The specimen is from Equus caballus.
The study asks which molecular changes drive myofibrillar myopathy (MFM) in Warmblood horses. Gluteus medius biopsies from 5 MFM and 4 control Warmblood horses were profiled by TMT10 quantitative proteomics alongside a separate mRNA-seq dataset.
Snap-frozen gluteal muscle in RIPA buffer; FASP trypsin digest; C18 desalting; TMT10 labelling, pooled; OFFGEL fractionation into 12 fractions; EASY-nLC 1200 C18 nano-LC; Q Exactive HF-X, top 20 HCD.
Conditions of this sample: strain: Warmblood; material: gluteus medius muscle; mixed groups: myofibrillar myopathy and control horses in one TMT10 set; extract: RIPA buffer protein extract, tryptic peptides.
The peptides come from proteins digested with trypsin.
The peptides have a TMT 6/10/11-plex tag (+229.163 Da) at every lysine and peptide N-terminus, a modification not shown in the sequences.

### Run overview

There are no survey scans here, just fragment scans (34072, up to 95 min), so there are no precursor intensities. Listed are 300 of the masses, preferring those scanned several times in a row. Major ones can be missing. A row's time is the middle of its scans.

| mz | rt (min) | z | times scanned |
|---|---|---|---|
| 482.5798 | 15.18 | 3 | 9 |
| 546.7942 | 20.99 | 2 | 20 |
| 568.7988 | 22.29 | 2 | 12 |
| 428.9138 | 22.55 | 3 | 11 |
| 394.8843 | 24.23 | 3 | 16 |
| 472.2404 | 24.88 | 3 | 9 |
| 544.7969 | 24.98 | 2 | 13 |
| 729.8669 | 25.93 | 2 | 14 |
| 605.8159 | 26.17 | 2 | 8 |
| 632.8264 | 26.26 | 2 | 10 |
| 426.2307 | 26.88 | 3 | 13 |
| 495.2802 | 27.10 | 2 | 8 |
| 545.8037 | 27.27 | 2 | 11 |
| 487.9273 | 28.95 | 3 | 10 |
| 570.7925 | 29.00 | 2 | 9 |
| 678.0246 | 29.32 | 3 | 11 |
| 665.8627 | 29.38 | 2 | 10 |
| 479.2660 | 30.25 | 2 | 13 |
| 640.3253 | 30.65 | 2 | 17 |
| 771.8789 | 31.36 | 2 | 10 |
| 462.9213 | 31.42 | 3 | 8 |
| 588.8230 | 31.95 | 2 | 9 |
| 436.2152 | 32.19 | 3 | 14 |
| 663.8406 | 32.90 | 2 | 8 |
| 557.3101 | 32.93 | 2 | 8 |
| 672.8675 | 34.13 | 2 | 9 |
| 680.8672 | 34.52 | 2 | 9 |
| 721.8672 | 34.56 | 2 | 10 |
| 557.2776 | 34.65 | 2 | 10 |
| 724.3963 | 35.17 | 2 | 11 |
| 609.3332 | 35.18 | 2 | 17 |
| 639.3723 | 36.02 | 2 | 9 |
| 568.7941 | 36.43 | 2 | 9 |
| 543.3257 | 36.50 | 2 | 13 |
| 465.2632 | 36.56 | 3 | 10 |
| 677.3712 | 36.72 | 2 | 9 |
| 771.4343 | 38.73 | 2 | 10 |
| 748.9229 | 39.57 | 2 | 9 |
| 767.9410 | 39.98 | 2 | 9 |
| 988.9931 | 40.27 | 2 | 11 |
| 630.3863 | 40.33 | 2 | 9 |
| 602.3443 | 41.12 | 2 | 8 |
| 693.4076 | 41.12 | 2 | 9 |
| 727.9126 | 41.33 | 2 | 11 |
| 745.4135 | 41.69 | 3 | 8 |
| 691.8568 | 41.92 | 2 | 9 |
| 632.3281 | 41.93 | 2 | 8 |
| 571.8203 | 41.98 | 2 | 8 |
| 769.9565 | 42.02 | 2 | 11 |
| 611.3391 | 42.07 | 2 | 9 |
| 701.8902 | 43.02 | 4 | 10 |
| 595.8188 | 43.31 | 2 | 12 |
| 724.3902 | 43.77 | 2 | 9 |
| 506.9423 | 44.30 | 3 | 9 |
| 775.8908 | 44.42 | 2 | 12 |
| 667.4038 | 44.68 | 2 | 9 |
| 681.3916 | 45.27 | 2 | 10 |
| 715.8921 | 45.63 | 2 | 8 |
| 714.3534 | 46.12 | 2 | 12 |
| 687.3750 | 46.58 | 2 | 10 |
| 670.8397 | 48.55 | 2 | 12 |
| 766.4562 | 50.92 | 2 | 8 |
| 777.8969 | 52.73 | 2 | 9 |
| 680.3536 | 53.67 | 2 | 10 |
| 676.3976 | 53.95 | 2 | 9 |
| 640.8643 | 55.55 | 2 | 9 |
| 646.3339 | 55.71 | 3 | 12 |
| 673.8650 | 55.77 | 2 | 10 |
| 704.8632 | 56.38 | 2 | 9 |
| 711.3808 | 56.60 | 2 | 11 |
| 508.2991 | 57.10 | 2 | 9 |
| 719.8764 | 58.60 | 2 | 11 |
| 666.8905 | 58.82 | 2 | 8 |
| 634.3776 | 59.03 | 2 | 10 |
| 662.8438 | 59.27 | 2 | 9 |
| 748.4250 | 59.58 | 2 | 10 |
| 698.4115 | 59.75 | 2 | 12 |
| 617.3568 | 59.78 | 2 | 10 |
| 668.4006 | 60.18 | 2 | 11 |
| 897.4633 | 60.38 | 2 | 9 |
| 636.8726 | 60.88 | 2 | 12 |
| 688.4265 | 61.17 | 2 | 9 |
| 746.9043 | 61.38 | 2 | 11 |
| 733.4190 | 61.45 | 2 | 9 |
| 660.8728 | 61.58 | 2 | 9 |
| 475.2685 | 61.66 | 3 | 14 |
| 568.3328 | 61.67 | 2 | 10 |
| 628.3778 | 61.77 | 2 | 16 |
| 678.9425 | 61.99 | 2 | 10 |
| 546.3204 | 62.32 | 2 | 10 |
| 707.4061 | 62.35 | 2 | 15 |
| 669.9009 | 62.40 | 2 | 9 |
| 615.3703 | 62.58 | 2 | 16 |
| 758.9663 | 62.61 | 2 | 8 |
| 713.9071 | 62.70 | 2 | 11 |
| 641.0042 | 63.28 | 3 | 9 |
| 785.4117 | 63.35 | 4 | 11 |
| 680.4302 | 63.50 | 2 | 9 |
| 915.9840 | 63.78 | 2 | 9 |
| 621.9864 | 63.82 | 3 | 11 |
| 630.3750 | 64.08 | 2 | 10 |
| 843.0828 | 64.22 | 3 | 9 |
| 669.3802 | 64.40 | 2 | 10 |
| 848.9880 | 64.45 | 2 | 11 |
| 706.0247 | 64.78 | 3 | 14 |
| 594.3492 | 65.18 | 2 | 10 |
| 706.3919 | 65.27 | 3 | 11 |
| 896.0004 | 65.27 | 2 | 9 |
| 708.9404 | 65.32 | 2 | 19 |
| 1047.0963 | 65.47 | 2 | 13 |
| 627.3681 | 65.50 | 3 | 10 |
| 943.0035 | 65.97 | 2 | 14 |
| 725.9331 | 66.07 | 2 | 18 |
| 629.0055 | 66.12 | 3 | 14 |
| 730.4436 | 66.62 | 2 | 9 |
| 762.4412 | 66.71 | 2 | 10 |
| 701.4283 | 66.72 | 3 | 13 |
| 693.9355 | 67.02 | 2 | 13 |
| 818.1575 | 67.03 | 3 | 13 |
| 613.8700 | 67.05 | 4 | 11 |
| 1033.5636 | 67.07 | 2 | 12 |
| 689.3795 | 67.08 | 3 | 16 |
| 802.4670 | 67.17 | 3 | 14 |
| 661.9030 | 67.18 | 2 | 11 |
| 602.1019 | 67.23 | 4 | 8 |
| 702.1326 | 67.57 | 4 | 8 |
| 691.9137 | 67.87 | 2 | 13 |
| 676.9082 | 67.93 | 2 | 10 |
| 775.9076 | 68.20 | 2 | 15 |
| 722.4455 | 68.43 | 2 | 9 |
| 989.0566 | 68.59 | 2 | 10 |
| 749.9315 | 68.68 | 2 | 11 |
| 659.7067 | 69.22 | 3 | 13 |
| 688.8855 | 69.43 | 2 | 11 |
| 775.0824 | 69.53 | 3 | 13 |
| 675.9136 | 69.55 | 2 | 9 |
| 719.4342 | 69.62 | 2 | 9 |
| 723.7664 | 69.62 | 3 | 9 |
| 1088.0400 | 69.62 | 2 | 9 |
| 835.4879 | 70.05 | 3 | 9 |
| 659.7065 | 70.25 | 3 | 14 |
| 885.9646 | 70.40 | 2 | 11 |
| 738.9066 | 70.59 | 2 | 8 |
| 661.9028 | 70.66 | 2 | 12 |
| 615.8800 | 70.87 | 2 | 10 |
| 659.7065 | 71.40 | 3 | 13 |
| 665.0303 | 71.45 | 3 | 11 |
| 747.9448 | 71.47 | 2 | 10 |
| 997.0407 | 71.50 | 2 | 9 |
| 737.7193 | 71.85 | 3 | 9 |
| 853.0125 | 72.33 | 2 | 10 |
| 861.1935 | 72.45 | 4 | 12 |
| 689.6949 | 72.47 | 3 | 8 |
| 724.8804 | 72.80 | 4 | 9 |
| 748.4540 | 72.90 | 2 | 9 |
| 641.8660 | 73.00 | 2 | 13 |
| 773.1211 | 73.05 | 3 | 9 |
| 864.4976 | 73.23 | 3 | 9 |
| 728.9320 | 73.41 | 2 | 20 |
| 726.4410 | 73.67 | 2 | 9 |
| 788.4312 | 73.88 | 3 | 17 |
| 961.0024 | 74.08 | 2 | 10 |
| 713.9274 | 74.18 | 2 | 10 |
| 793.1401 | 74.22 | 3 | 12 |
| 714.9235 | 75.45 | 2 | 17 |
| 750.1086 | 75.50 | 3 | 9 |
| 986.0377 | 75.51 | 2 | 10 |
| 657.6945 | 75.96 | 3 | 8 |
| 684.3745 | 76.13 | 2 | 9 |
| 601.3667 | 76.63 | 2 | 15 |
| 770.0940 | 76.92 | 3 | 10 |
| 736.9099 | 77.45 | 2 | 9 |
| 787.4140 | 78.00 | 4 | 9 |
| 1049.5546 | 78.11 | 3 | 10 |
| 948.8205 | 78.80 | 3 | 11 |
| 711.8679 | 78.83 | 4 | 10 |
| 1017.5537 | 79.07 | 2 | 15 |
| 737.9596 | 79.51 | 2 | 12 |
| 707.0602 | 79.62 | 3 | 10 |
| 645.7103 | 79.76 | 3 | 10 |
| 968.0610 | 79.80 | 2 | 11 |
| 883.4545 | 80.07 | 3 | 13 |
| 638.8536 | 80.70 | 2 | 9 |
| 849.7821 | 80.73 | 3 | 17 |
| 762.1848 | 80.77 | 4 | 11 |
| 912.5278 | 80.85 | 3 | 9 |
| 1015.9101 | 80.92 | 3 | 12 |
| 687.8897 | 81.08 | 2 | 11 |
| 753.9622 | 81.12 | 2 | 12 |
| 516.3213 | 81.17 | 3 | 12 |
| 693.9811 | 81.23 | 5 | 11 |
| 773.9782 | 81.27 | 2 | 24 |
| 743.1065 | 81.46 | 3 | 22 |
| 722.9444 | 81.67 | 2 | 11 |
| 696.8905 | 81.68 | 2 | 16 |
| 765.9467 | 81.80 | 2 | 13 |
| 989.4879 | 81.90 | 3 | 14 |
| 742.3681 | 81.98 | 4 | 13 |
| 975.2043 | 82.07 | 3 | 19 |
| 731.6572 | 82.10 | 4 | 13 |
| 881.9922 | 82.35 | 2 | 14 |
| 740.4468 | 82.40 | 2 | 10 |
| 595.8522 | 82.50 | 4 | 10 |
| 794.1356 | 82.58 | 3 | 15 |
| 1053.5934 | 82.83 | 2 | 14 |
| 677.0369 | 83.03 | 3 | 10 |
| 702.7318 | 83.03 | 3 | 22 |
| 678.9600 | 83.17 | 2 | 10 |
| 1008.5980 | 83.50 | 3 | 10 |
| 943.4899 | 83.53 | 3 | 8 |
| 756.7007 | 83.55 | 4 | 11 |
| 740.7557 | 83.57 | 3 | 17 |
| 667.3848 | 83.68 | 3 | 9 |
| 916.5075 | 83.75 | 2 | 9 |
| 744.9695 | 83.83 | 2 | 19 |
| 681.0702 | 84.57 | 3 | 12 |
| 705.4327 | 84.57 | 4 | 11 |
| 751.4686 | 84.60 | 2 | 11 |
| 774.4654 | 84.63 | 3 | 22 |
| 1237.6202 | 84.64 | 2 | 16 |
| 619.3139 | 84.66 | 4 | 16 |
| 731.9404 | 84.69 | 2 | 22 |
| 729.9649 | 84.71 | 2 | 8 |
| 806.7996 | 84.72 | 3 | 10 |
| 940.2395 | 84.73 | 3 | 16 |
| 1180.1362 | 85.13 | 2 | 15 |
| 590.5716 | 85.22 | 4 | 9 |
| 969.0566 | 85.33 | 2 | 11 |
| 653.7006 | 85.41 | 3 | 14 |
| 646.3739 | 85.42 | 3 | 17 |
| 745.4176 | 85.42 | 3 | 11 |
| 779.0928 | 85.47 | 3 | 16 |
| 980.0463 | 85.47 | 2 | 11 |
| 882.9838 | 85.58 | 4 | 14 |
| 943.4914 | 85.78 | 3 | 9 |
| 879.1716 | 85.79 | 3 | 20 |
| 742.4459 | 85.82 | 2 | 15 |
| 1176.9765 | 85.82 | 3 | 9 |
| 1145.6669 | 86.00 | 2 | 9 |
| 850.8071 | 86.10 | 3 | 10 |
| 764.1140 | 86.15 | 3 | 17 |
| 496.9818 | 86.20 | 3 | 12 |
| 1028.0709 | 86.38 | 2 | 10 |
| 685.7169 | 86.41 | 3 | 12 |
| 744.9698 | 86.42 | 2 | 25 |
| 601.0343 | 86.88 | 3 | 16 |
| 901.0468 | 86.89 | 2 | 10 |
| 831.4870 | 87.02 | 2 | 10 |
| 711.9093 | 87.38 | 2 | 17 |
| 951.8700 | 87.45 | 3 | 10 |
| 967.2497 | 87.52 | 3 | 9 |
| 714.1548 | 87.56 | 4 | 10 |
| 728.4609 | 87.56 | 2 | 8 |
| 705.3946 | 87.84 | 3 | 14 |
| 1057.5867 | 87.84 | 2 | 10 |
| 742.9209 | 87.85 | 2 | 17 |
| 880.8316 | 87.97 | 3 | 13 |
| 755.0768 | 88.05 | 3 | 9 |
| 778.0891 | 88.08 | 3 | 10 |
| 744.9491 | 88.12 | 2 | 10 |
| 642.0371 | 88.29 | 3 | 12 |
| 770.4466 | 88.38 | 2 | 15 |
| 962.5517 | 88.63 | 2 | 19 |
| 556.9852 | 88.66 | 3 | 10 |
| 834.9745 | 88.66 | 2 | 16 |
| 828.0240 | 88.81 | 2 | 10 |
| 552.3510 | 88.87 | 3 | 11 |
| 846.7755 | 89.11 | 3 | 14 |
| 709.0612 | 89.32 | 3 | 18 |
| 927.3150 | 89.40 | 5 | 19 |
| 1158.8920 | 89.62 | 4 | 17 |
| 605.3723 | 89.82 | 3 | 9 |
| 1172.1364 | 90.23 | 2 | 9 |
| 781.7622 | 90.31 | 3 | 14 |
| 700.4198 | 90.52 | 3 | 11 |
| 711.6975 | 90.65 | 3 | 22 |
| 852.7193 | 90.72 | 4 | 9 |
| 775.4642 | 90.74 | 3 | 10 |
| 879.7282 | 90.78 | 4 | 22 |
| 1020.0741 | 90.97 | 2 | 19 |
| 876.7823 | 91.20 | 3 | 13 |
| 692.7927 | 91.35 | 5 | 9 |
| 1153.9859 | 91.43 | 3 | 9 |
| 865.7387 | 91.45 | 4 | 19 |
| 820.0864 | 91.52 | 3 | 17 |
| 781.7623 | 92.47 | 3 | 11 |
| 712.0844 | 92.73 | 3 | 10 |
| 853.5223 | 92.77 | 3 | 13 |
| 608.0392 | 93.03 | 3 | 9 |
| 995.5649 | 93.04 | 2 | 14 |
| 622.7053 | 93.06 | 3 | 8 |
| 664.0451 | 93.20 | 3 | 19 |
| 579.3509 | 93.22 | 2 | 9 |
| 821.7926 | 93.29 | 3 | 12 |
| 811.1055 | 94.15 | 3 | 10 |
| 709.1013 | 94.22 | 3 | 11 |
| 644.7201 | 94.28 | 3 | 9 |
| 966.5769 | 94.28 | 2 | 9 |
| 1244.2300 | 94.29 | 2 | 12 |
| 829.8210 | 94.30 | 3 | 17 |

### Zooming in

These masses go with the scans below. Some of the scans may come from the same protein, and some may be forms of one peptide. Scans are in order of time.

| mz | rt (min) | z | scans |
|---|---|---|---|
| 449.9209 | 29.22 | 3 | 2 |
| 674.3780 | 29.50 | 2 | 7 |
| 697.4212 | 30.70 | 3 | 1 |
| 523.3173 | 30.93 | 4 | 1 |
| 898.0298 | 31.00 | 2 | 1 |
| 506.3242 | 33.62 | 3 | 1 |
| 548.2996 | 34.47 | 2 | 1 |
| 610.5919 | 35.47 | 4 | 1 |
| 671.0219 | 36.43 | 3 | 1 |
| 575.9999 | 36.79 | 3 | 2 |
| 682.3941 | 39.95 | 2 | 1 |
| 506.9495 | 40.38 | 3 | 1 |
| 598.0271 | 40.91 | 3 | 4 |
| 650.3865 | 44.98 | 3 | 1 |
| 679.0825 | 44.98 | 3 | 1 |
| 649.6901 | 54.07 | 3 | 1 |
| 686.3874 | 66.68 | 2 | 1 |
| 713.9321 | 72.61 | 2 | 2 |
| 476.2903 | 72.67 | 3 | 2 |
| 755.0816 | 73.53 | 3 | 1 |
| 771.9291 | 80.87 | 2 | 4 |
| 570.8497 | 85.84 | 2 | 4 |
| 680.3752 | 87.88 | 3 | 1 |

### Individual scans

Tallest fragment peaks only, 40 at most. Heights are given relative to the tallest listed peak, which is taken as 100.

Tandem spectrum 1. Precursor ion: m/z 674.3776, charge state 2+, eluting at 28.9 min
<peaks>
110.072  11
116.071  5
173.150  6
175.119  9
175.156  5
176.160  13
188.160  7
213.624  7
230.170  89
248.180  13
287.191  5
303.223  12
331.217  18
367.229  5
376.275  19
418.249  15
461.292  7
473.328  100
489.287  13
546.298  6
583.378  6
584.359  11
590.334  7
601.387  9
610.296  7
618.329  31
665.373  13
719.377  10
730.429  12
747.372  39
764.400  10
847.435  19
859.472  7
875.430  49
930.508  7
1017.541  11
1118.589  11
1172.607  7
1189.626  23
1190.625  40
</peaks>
Proposed peptide: TSAEEQPK
Confidence in the match: 0.99
From: Triadin (TRDN, A0A9L0SGU7)
Interpreted peaks: 376.275 y1, 473.328 y2, 601.387 y3, 730.429 y4, 859.472 y5, 930.508 y6, 1017.541 y7, 331.217 b1, 418.249 b2, 489.287 b3, 618.329 b4, 747.372 b5, 875.430 b6, 583.378 y3-H2O, 584.359 y3-NH3, 303.223 a1, 461.292 a3, 590.334 a4, 719.377 a5, 847.435 a6, 665.373 prec-H2O++, 230.170 cleaved tag

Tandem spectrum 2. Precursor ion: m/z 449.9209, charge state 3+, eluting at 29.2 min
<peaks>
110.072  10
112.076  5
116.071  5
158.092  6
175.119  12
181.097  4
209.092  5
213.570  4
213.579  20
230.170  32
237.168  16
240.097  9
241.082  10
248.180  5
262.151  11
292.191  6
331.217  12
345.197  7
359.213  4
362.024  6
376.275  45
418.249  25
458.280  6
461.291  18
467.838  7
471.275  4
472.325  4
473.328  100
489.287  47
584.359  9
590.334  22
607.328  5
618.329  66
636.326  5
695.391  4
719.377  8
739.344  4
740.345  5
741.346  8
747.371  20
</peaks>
The same neutral mass as scan 1, in a different charge state and at about the same time. The peaks in common include scan 1's b1, b2, b3, b4, b5, y1 and y2.
Proposed peptide: TSAEEQPK
Confidence in the match: 0.99
From: Triadin (TRDN, A0A9L0SGU7)
Interpreted peaks: 376.275 y1, 473.328 y2, 237.168 y2++, 331.217 b1, 418.249 b2, 489.287 b3, 618.329 b4, 747.371 b5, 584.359 y3-NH3, 471.275 b3-H2O, 461.291 a3, 590.334 a4, 719.377 a5, 230.170 cleaved tag

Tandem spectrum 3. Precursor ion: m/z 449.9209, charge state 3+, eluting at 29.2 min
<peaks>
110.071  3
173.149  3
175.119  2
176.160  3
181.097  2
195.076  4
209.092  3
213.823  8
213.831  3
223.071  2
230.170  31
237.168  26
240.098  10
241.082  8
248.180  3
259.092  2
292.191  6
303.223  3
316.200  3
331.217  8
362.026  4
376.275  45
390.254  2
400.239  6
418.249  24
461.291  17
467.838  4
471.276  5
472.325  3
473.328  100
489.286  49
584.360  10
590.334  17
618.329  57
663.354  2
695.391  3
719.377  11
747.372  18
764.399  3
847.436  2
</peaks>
The same precursor as scan 2 and at about the same time. Shared peaks include scan 2's b1, b2, b3, b4, b5, y1, y2 and y2++.
Proposed peptide: TSAEEQPK
Confidence in the match: 0.99
From: Triadin (TRDN, A0A9L0SGU7)
Interpreted peaks: 376.275 y1, 473.328 y2, 237.168 y2++, 331.217 b1, 418.249 b2, 489.286 b3, 618.329 b4, 747.372 b5, 584.360 y3-NH3, 400.239 b2-H2O, 471.276 b3-H2O, 303.223 a1, 390.254 a2, 461.291 a3, 590.334 a4, 719.377 a5, 241.082 internal EE-H2O, 259.092 internal EE, 230.170 cleaved tag

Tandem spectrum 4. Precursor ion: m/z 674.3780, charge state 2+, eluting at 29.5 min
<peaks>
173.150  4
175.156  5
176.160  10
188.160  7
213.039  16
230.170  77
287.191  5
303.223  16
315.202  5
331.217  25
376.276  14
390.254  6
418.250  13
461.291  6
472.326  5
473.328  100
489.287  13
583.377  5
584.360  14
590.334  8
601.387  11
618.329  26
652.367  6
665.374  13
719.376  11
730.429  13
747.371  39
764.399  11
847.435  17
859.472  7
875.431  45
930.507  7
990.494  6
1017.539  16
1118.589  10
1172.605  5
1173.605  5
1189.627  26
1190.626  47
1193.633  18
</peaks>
The same neutral mass as scan 2, at another charge and at about the same time. The peaks in common include scan 2's b1, b2, b3, b4, b5, y1 and y2.
Proposed peptide: TSAEEQPK
Confidence in the match: 0.99
From: Triadin (TRDN, A0A9L0SGU7)
Interpreted peaks: 376.276 y1, 473.328 y2, 601.387 y3, 730.429 y4, 859.472 y5, 930.507 y6, 1017.539 y7, 331.217 b1, 418.250 b2, 489.287 b3, 618.329 b4, 747.371 b5, 875.431 b6, 583.377 y3-H2O, 584.360 y3-NH3, 303.223 a1, 390.254 a2, 461.291 a3, 590.334 a4, 719.376 a5, 847.435 a6, 665.374 prec-H2O++, 230.170 cleaved tag

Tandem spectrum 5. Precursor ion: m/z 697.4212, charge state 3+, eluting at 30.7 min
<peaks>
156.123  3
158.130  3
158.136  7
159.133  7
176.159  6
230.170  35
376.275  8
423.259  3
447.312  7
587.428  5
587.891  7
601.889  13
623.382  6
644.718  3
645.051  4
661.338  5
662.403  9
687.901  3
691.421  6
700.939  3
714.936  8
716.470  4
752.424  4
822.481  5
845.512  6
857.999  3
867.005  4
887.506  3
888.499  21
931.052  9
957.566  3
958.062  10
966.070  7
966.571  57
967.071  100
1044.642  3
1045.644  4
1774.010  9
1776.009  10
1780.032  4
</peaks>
Proposed peptide: KEEKPESQAK
Confidence in the match: 0.99
From: Triadin (TRDN, A0A9L0SGU7)
Interpreted peaks: 376.275 y1, 447.312 y2, 662.403 y4, 888.499 y6, 623.382 y7++, 687.901 y8++, 752.424 y9++, 587.428 b1, 716.470 b2, 845.512 b3, 423.259 b3++, 601.889 b4++, 714.936 b6++, 822.481 b8++, 857.999 b9++, 691.421 prec-H2O+++, 230.170 cleaved tag

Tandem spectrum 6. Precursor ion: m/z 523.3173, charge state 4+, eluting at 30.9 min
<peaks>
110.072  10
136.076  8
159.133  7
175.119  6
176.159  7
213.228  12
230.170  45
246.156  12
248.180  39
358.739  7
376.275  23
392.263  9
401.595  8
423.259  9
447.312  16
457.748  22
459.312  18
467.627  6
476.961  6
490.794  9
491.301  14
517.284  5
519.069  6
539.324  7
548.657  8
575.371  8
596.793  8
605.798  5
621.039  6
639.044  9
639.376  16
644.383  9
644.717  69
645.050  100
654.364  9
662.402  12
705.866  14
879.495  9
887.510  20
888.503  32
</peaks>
The same neutral mass as scan 5, at another charge and at about the same time. The peaks in common include scan 5's b3++, y1, y2, y4 and y6.
Proposed peptide: KEEKPESQAK
Confidence in the match: 0.99
From: Triadin (TRDN, A0A9L0SGU7)
Interpreted peaks: 376.275 y1, 447.312 y2, 575.371 y3, 662.402 y4, 888.503 y6, 358.739 b2++, 423.259 b3++, 401.595 b4+++, 476.961 b6+++, 548.657 b8+++, 519.069 prec-NH3++++, 230.170 cleaved tag

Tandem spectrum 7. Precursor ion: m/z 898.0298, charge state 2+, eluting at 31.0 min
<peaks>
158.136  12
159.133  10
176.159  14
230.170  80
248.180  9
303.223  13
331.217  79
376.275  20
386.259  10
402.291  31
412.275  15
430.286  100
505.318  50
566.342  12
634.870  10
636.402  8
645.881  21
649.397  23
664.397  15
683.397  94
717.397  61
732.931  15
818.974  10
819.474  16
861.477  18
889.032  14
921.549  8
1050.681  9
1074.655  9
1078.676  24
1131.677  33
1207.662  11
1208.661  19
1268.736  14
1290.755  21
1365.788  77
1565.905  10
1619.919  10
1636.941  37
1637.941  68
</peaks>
Proposed peptide: TVPHGKPDEK
Confidence in the match: 0.99
From: Triadin (TRDN, A0A9L0SGU7)
Interpreted peaks: 376.275 y1, 505.318 y2, 717.397 y4, 1074.655 y5, 1131.677 y6, 566.342 y6++, 1268.736 y7, 634.870 y7++, 1365.788 y8, 683.397 y8++, 732.931 y9++, 331.217 b1, 430.286 b2, 664.397 b4, 1078.676 b6, 1290.755 b8, 645.881 b8++, 412.275 b2-H2O, 303.223 a1, 402.291 a2, 636.402 a4, 1050.681 a6, 889.032 prec-H2O++, 649.397 internal PHGK, 861.477 internal PHGKPD, 230.170 cleaved tag

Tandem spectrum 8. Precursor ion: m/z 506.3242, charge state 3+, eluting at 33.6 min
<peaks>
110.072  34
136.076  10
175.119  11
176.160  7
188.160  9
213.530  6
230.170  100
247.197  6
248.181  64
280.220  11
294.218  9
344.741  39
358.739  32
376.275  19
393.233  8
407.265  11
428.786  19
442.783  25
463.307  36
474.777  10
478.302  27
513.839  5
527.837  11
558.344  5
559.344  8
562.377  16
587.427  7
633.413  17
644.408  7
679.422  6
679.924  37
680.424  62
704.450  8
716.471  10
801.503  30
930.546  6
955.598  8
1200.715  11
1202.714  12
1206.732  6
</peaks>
Proposed peptide: KEPAAVSK
Confidence in the match: 0.99
From: Triadin (TRDN, A0A9L0SGU7)
Interpreted peaks: 376.275 y1, 463.307 y2, 562.377 y3, 633.413 y4, 704.450 y5, 801.503 y6, 930.546 y7, 587.427 b1, 294.218 b1++, 716.471 b2, 358.739 b2++, 407.265 b3++, 442.783 b4++, 955.598 b5, 478.302 b5++, 527.837 b6++, 230.170 cleaved tag

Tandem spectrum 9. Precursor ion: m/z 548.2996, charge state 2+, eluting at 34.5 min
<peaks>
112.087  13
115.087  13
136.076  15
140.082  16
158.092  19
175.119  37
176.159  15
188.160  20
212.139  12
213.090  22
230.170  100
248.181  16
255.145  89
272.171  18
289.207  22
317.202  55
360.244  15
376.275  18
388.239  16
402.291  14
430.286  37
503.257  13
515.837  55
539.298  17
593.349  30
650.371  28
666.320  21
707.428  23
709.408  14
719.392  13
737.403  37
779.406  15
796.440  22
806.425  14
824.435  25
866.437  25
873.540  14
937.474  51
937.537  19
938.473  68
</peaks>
Proposed peptide: SLYGSSPR
Confidence in the match: 0.99
From: Serpin family G member 1 (SERPING1, F7CZW9)
Interpreted peaks: 175.119 y1, 272.171 y2, 503.257 y5, 666.320 y6, 779.406 y7, 317.202 b1, 430.286 b2, 593.349 b3, 650.371 b4, 737.403 b5, 824.435 b6, 158.092 y1-NH3, 255.145 y2-NH3, 719.392 b5-H2O, 806.425 b6-H2O, 289.207 a1, 402.291 a2, 709.408 a5, 796.440 a6, 539.298 prec-H2O++, 112.087 immonium R-NH3, 136.076 immonium Y, 230.170 cleaved tag

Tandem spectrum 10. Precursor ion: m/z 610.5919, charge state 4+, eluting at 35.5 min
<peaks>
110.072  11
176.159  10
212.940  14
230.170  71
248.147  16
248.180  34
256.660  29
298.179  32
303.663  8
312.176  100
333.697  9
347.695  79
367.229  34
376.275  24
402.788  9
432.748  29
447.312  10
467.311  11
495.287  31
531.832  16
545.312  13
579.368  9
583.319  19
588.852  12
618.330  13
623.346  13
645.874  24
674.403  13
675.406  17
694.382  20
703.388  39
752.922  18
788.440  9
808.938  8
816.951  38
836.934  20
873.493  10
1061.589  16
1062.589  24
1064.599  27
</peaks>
Proposed peptide: HQQALGAVDNNEEKAK
Confidence in the match: 0.99
From: Secernin 3 (SCRN3, A0A5F5PXV9)
Interpreted peaks: 376.275 y1, 447.312 y2, 402.788 y3++, 467.311 y4++, 531.832 y5++, 588.852 y6++, 645.874 y7++, 703.388 y8++, 752.922 y9++, 788.440 y10++, 816.951 y11++, 873.493 y12++, 367.229 b1, 495.287 b2, 248.147 b2++, 623.346 b3, 312.176 b3++, 694.382 b4, 347.695 b4++, 432.748 b6++, 303.663 b3-NH3++, 110.072 immonium H, 230.170 cleaved tag

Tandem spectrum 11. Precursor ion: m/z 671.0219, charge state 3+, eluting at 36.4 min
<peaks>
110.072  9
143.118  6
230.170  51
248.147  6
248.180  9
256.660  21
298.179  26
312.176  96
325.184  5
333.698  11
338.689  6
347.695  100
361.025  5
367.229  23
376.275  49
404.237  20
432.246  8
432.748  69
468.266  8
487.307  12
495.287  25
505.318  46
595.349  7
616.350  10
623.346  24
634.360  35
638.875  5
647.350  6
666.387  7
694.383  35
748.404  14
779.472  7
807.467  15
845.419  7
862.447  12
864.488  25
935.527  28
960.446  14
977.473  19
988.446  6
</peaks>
Against scan 10, this peptide measures about 428.29 Da lighter. Shared peaks include that scan's b2, b2++, b3, b3++, b4, b4++, b6++ and y1.
Proposed peptide: HQQALGAVDNNEEK
Confidence in the match: 0.99
From: Secernin 3 (SCRN3, A0A5F5PXV9)
Interpreted peaks: 376.275 y1, 505.318 y2, 634.360 y3, 748.404 y4, 862.447 y5, 977.473 y6, 367.229 b1, 495.287 b2, 248.147 b2++, 623.346 b3, 312.176 b3++, 694.383 b4, 347.695 b4++, 807.467 b5, 404.237 b5++, 864.488 b6, 432.748 b6++, 935.527 b7, 468.266 b7++, 487.307 y2-H2O, 616.350 y3-H2O, 845.419 y5-NH3, 960.446 y6-NH3, 338.689 b4-H2O++, 595.349 a3, 666.387 a4, 779.472 a5, 110.072 immonium H, 230.170 cleaved tag

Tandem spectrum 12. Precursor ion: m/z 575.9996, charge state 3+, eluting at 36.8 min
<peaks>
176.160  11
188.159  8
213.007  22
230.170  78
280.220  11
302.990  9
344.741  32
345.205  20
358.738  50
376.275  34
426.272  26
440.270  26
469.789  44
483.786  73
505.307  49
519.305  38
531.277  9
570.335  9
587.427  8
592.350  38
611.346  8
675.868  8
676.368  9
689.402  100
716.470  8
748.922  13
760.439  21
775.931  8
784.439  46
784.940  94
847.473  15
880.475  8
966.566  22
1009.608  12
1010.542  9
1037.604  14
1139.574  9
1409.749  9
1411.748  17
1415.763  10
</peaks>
Proposed peptide: KEYSAPSEK
Confidence in the match: 0.99
From: Triadin (TRDN, A0A9L0SGU7)
Interpreted peaks: 376.275 y1, 592.350 y3, 689.402 y4, 345.205 y4++, 760.439 y5, 847.473 y6, 1010.542 y7, 1139.574 y8, 587.427 b1, 716.470 b2, 358.738 b2++, 440.270 b3++, 966.566 b4, 483.786 b4++, 1037.604 b5, 519.305 b5++, 611.346 b7++, 675.868 b8++, 1009.608 a5, 230.170 cleaved tag, 676.368 b8++ iso1

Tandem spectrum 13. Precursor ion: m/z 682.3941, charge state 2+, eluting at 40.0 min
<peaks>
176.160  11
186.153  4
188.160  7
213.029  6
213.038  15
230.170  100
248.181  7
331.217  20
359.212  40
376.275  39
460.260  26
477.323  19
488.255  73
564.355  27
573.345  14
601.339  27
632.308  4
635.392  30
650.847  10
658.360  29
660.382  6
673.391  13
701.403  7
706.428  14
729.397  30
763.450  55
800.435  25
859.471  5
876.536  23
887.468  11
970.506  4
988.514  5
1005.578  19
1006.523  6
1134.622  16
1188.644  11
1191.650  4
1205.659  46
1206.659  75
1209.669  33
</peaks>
Proposed peptide: EEIGAASTK
Confidence in the match: 0.99
From: Triadin (TRDN, A0A9L0SGU7)
Interpreted peaks: 376.275 y1, 477.323 y2, 564.355 y3, 635.392 y4, 706.428 y5, 763.450 y6, 876.536 y7, 1005.578 y8, 359.212 b1, 488.255 b2, 601.339 b3, 658.360 b4, 729.397 b5, 800.435 b6, 887.468 b7, 988.514 b8, 970.506 b8-H2O, 331.217 a1, 460.260 a2, 573.345 a3, 701.403 a5, 859.471 a7, 673.391 prec-H2O++, 230.170 cleaved tag

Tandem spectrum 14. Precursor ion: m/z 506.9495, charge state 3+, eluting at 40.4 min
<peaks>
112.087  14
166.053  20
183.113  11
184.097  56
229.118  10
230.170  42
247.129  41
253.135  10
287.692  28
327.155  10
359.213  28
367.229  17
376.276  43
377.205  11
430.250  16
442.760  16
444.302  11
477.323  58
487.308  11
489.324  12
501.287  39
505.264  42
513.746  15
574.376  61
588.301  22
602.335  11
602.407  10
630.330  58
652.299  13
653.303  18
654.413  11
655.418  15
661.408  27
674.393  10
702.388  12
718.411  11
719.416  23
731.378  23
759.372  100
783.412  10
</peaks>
Proposed peptide: EAAEEVSPTK
Confidence in the match: 0.99
From: Triadin (TRDN, A0A9L0SGU7)
Interpreted peaks: 376.276 y1, 477.323 y2, 574.376 y3, 287.692 y3++, 661.408 y4, 359.213 b1, 430.250 b2, 501.287 b3, 630.330 b4, 759.372 b5, 602.335 a4, 731.378 a5, 229.118 internal EV, 230.170 cleaved tag

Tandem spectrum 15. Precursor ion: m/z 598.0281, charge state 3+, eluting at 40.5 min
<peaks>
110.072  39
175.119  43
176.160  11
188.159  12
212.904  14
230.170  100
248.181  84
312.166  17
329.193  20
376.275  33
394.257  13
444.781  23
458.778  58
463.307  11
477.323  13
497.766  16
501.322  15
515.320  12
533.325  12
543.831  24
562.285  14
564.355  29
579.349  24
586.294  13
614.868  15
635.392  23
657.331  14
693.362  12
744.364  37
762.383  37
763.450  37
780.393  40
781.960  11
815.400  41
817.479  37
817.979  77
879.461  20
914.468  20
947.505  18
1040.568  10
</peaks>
Compared with scan 13, this peptide measures about 428.29 Da heavier. Shared peaks include scan 13's y1, y2, y3, y4 and y6.
Proposed peptide: AKEEIGAASTK
Confidence in the match: 0.99
From: Triadin (TRDN, A0A9L0SGU7)
Interpreted peaks: 376.275 y1, 477.323 y2, 564.355 y3, 635.392 y4, 763.450 y6, 394.257 b3++, 458.778 b4++, 515.320 b5++, 543.831 b6++, 579.349 b7++, 614.868 b8++, 230.170 cleaved tag

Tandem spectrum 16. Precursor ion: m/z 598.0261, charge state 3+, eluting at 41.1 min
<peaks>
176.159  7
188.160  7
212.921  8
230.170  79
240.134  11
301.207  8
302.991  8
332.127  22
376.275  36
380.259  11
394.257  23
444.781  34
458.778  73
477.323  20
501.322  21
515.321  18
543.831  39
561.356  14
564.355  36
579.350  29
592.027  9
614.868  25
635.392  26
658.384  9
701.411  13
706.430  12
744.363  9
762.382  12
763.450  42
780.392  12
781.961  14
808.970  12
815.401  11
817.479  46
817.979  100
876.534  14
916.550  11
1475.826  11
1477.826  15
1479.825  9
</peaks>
Same precursor as scan 15. Recurring here: that scan's b6++, b7++, b8++, y1, y2, y3, y4 and y6.
Proposed peptide: AKEEIGAASTK
Confidence in the match: 0.99
From: Triadin (TRDN, A0A9L0SGU7)
Interpreted peaks: 376.275 y1, 477.323 y2, 564.355 y3, 635.392 y4, 706.430 y5, 763.450 y6, 876.534 y7, 301.207 b1, 394.257 b3++, 916.550 b4, 458.778 b4++, 515.321 b5++, 543.831 b6++, 579.350 b7++, 614.868 b8++, 658.384 b9++, 592.027 prec-H2O+++, 230.170 cleaved tag

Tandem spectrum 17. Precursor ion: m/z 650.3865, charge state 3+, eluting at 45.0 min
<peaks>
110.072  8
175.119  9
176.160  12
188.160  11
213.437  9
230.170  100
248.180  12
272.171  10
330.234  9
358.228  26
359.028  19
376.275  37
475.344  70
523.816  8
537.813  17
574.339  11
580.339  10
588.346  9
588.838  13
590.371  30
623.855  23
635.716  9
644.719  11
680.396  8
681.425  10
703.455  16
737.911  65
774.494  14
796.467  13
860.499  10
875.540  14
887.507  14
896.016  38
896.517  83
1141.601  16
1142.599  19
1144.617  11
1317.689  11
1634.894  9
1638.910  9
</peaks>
Proposed peptide: QTEKETAIDVK
Confidence in the match: 0.99
From: Triadin (TRDN, A0A9L0SGU7)
Interpreted peaks: 376.275 y1, 475.344 y2, 590.371 y3, 703.455 y4, 774.494 y5, 875.540 y6, 681.425 y8++, 796.467 y10++, 358.228 b1, 537.813 b5++, 623.855 b7++, 680.396 b8++, 737.911 b9++, 330.234 a1, 644.719 prec-NH3+++, 230.170 cleaved tag

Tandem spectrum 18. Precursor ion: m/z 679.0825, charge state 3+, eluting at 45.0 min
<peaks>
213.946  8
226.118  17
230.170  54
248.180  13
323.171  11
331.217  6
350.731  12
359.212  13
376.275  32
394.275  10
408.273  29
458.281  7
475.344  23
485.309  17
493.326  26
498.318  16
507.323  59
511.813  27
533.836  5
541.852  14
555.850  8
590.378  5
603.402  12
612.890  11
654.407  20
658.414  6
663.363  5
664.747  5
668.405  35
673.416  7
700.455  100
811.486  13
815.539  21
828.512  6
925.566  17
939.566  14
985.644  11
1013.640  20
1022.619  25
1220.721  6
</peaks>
Proposed peptide: EVKPTPPQPQVK
Confidence in the match: 0.99
From: Triadin (TRDN, A0A9L0SGU7)
Interpreted peaks: 376.275 y1, 475.344 y2, 603.402 y3, 700.455 y4, 350.731 y4++, 828.512 y5, 925.566 y6, 1022.619 y7, 511.813 y7++, 1220.721 y9, 359.212 b1, 458.281 b2, 815.539 b3, 408.273 b3++, 1013.640 b5, 507.323 b5++, 555.850 b6++, 668.405 b8++, 811.486 y5-NH3, 498.318 b5-H2O++, 331.217 a1, 985.644 a5, 673.416 prec-NH3+++, 226.118 internal PQ, 323.171 internal PPQ, 230.170 cleaved tag

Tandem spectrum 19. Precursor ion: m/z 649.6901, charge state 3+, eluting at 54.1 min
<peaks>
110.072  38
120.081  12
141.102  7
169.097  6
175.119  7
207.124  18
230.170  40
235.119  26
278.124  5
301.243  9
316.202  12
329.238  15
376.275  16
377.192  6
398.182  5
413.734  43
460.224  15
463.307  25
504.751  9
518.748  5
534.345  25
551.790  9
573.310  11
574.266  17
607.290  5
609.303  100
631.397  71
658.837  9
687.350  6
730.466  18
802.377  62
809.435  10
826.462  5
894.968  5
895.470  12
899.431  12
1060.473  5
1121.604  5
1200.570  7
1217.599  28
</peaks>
Proposed peptide: VPREDFEDVPASK
Confidence in the match: 0.99
From: Triadin (TRDN, A0A9L0SGU7)
Interpreted peaks: 376.275 y1, 463.307 y2, 534.345 y3, 631.397 y4, 316.202 y4++, 730.466 y5, 1121.604 y8, 329.238 b1, 826.462 b5, 413.734 b5++, 551.790 b7++, 1217.599 b8, 609.303 b8++, 658.837 b9++, 809.435 b5-NH3, 1200.570 b8-NH3, 301.243 a1, 141.102 internal PA-CO, 169.097 internal PA, 120.081 immonium F, 230.170 cleaved tag

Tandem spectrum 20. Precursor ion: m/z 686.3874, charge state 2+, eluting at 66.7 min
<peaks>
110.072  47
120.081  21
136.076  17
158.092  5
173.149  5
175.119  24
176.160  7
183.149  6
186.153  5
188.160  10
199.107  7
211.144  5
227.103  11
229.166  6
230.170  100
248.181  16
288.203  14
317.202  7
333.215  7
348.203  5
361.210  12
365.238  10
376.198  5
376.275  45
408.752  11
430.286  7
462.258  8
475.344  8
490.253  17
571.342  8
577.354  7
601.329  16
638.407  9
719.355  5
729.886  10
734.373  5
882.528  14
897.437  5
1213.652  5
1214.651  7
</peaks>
Proposed peptide: MEPFYVK
Confidence in the match: 0.99
From: Serpin family G member 1 (SERPING1, F7CZW9)
Interpreted peaks: 376.275 y1, 475.344 y2, 638.407 y3, 882.528 y5, 361.210 b1, 490.253 b2, 734.373 b4, 897.437 b5, 333.215 a1, 462.258 a2, 120.081 immonium F, 136.076 immonium Y, 230.170 cleaved tag

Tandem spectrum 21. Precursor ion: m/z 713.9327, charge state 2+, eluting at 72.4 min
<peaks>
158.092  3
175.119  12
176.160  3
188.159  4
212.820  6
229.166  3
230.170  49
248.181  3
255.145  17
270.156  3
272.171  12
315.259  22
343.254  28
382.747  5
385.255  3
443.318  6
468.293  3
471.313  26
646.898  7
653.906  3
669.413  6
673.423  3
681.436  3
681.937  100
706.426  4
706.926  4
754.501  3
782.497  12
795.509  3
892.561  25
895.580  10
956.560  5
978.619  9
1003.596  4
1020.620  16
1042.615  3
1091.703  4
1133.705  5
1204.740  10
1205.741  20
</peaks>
Proposed peptide: IQPTLLM(+15.99)IPR
Confidence in the match: 0.99
From: Serpin family G member 1 (SERPING1, F7CZW9)
Interpreted peaks: 175.119 y1, 272.171 y2, 385.255 y3, 956.560 y8, 343.254 b1, 471.313 b2, 669.413 b4, 782.497 b5, 895.580 b6, 1042.615 b7, 158.092 y1-NH3, 255.145 y2-NH3, 468.293 y4-CH4SO, 795.509 y7-CH4SO, 892.561 y8-CH4SO, 1020.620 y9-CH4SO, 978.619 b7-CH4SO, 1091.703 b8-CH4SO, 315.259 a1, 443.318 a2, 754.501 a5, 681.937 prec-CH4SO++, 230.170 cleaved tag

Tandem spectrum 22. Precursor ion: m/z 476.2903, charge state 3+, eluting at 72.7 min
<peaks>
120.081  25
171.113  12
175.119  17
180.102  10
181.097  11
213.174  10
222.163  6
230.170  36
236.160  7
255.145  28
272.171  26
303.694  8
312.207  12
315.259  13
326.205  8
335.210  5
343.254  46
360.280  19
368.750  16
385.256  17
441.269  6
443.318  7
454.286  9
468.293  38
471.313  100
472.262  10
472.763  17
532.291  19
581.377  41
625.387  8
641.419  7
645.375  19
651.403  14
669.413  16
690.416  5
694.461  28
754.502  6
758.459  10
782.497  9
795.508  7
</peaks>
The same neutral mass as scan 21, in a different charge state and at about the same time. The peaks in common include scan 21's b1, b2, b4, b5, y1, y2 and y3.
Proposed peptide: IQPTLLM(+15.99)IPR
Confidence in the match: 0.99
From: Serpin family G member 1 (SERPING1, F7CZW9)
Interpreted peaks: 175.119 y1, 272.171 y2, 385.256 y3, 532.291 y4, 645.375 y5, 758.459 y6, 343.254 b1, 471.313 b2, 669.413 b4, 782.497 b5, 255.145 y2-NH3, 468.293 y4-CH4SO, 581.377 y5-CH4SO, 694.461 y6-CH4SO, 795.508 y7-CH4SO, 454.286 b2-NH3, 651.403 b4-H2O, 315.259 a1, 443.318 a2, 641.419 a4, 754.502 a5, 230.170 cleaved tag

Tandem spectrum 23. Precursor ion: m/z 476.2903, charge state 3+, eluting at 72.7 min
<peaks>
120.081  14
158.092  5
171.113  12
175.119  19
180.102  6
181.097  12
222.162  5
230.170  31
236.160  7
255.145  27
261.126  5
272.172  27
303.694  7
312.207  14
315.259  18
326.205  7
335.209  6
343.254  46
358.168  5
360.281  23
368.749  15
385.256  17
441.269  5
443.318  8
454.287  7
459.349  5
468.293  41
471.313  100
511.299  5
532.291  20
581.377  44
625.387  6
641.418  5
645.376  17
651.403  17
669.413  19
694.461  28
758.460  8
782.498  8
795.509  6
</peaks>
Same precursor as scan 22 and at about the same time. Shared peaks include that scan's b4, b5, y1, y2, y3, y4, y5 and y6.
Proposed peptide: IQPTLLM(+15.99)IPR
Confidence in the match: 0.99
From: Serpin family G member 1 (SERPING1, F7CZW9)
Interpreted peaks: 175.119 y1, 272.172 y2, 385.256 y3, 532.291 y4, 645.376 y5, 758.460 y6, 343.254 b1, 471.313 b2, 669.413 b4, 782.498 b5, 158.092 y1-NH3, 255.145 y2-NH3, 468.293 y4-CH4SO, 581.377 y5-CH4SO, 694.461 y6-CH4SO, 795.509 y7-CH4SO, 454.287 b2-NH3, 651.403 b4-H2O, 315.259 a1, 443.318 a2, 641.418 a4, 261.126 internal LM(+15.99), 230.170 cleaved tag

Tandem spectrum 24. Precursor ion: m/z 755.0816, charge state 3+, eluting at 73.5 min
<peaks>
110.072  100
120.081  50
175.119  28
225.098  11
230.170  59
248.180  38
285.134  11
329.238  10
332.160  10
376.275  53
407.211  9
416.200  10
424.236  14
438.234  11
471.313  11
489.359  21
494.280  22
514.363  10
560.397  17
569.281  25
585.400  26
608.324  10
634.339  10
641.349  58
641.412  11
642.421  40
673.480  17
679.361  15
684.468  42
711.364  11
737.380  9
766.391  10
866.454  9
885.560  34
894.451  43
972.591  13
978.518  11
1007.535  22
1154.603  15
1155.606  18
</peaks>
Proposed peptide: GFSSASQIFHSPDLAIK
Confidence in the match: 0.99
From: Serpin family G member 1 (SERPING1, F7CZW9)
Interpreted peaks: 376.275 y1, 489.359 y2, 560.397 y3, 673.480 y4, 885.560 y6, 972.591 y7, 608.324 b4, 679.361 b5, 766.391 b6, 894.451 b7, 1007.535 b8, 1154.603 b9, 866.454 a7, 225.098 internal HS, 285.134 internal FH, 110.072 immonium H, 120.081 immonium F, 230.170 cleaved tag, 1155.606 b9 iso1

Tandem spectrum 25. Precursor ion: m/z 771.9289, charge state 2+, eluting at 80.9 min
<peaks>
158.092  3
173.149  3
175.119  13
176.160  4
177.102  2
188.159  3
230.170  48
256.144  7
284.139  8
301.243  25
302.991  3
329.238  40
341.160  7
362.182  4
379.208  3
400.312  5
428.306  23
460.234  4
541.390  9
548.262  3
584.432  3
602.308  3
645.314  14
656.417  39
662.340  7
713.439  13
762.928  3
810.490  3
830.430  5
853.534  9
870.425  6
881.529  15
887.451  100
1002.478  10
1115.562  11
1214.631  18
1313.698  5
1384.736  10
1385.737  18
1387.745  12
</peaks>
Proposed peptide: none found

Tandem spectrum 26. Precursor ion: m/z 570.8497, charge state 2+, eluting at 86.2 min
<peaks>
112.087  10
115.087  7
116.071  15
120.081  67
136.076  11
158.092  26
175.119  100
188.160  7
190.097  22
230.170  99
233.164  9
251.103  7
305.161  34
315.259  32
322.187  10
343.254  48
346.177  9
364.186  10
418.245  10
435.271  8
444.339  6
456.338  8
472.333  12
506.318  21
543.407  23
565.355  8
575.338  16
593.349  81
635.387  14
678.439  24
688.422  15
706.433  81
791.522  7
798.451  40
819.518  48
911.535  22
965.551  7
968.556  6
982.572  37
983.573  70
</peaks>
Proposed peptide: IYLSFLR
Confidence in the match: 0.25
Not ruled out: YILSFLR 0.20; YILSLFR 0.15; something else 0.40
The peaks leave doubt about the order of one residue pair.
Interpreted peaks under the best match: 175.119 y1, 435.271 y3, 635.387 y5, 798.451 y6, 343.254 b1, 506.318 b2, 706.433 b4, 158.092 y1-NH3, 418.245 y3-NH3, 688.422 b4-H2O, 315.259 a1, 678.439 a4, 346.177 internal YLS-H2O, 364.186 internal YLS, 112.087 immonium R-NH3, 120.081 immonium F, 136.076 immonium Y, 230.170 cleaved tag

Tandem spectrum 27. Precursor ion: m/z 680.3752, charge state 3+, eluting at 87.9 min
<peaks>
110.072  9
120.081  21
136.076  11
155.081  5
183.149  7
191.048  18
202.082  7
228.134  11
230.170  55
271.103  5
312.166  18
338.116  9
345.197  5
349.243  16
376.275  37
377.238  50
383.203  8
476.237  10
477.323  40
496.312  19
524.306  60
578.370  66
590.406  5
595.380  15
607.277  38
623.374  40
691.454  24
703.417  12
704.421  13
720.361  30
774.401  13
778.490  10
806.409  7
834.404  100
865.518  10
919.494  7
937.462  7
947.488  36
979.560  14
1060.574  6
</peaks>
Proposed peptide: DMMLNIINSSITTK
Confidence in the match: 0.99
From: T-complex protein 1 subunit gamma (CCT3, F6V3D5)
Interpreted peaks: 376.275 y1, 477.323 y2, 578.370 y3, 691.454 y4, 778.490 y5, 865.518 y6, 979.560 y7, 345.197 b1, 476.237 b2, 607.277 b3, 720.361 b4, 834.404 b5, 947.488 b6, 1060.574 b7, 806.409 a5, 919.494 a6, 202.082 internal NS, 228.134 internal LN, 230.170 cleaved tag

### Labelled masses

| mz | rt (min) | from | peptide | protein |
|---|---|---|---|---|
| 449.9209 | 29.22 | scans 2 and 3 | TSAEEQPK | TRDN |
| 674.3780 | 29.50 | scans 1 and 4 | TSAEEQPK | TRDN |
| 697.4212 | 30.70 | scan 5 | KEEKPESQAK | TRDN |
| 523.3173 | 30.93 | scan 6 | KEEKPESQAK | TRDN |
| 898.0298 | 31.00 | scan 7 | TVPHGKPDEK | TRDN |
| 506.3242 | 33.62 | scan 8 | KEPAAVSK | TRDN |
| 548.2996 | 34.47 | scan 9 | SLYGSSPR | SERPING1 |
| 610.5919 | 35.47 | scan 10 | HQQALGAVDNNEEKAK | SCRN3 |
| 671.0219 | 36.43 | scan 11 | HQQALGAVDNNEEK | SCRN3 |
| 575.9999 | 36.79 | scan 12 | KEYSAPSEK | TRDN |
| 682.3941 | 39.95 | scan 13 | EEIGAASTK | TRDN |
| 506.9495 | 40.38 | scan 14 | EAAEEVSPTK | TRDN |
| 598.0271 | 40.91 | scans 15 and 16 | AKEEIGAASTK | TRDN |
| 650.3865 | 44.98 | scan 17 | QTEKETAIDVK | TRDN |
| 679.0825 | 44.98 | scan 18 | EVKPTPPQPQVK | TRDN |
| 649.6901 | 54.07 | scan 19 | VPREDFEDVPASK | TRDN |
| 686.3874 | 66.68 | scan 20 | MEPFYVK | SERPING1 |
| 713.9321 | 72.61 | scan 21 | IQPTLLM(+15.99)IPR | SERPING1 |
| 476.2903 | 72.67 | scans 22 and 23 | IQPTLLM(+15.99)IPR | SERPING1 |
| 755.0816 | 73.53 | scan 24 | GFSSASQIFHSPDLAIK | SERPING1 |
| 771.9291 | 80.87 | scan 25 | unassigned | - |
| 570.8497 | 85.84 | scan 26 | IYLSFLR (only a guess) | - |
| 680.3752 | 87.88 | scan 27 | DMMLNIINSSITTK | CCT3 |

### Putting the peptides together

- Scans 1, 2, 3, 4, 5, 6, 7, 8, 12, 13, 14, 15, 16, 17, 18 and 19: 11 peptides of Triadin (TRDN, A0A9L0SGU7). These scans cover residues 250-257, 335-345, 382-389, 408-416, 425-435, 502-523, 547-556, 653-665 and 669-678 of its 727 residues.
- Scans 9, 20, 21, 22, 23 and 24: 4 peptides of Serpin family G member 1 (SERPING1, F7CZW9). These scans cover residues 285-301, 310-317, 378-384 and 459-468 of its 568 residues.
- Scans 10 and 11: 2 peptides of Secernin 3 (SCRN3, A0A5F5PXV9). These scans cover residues 355-370 of its 423 residues.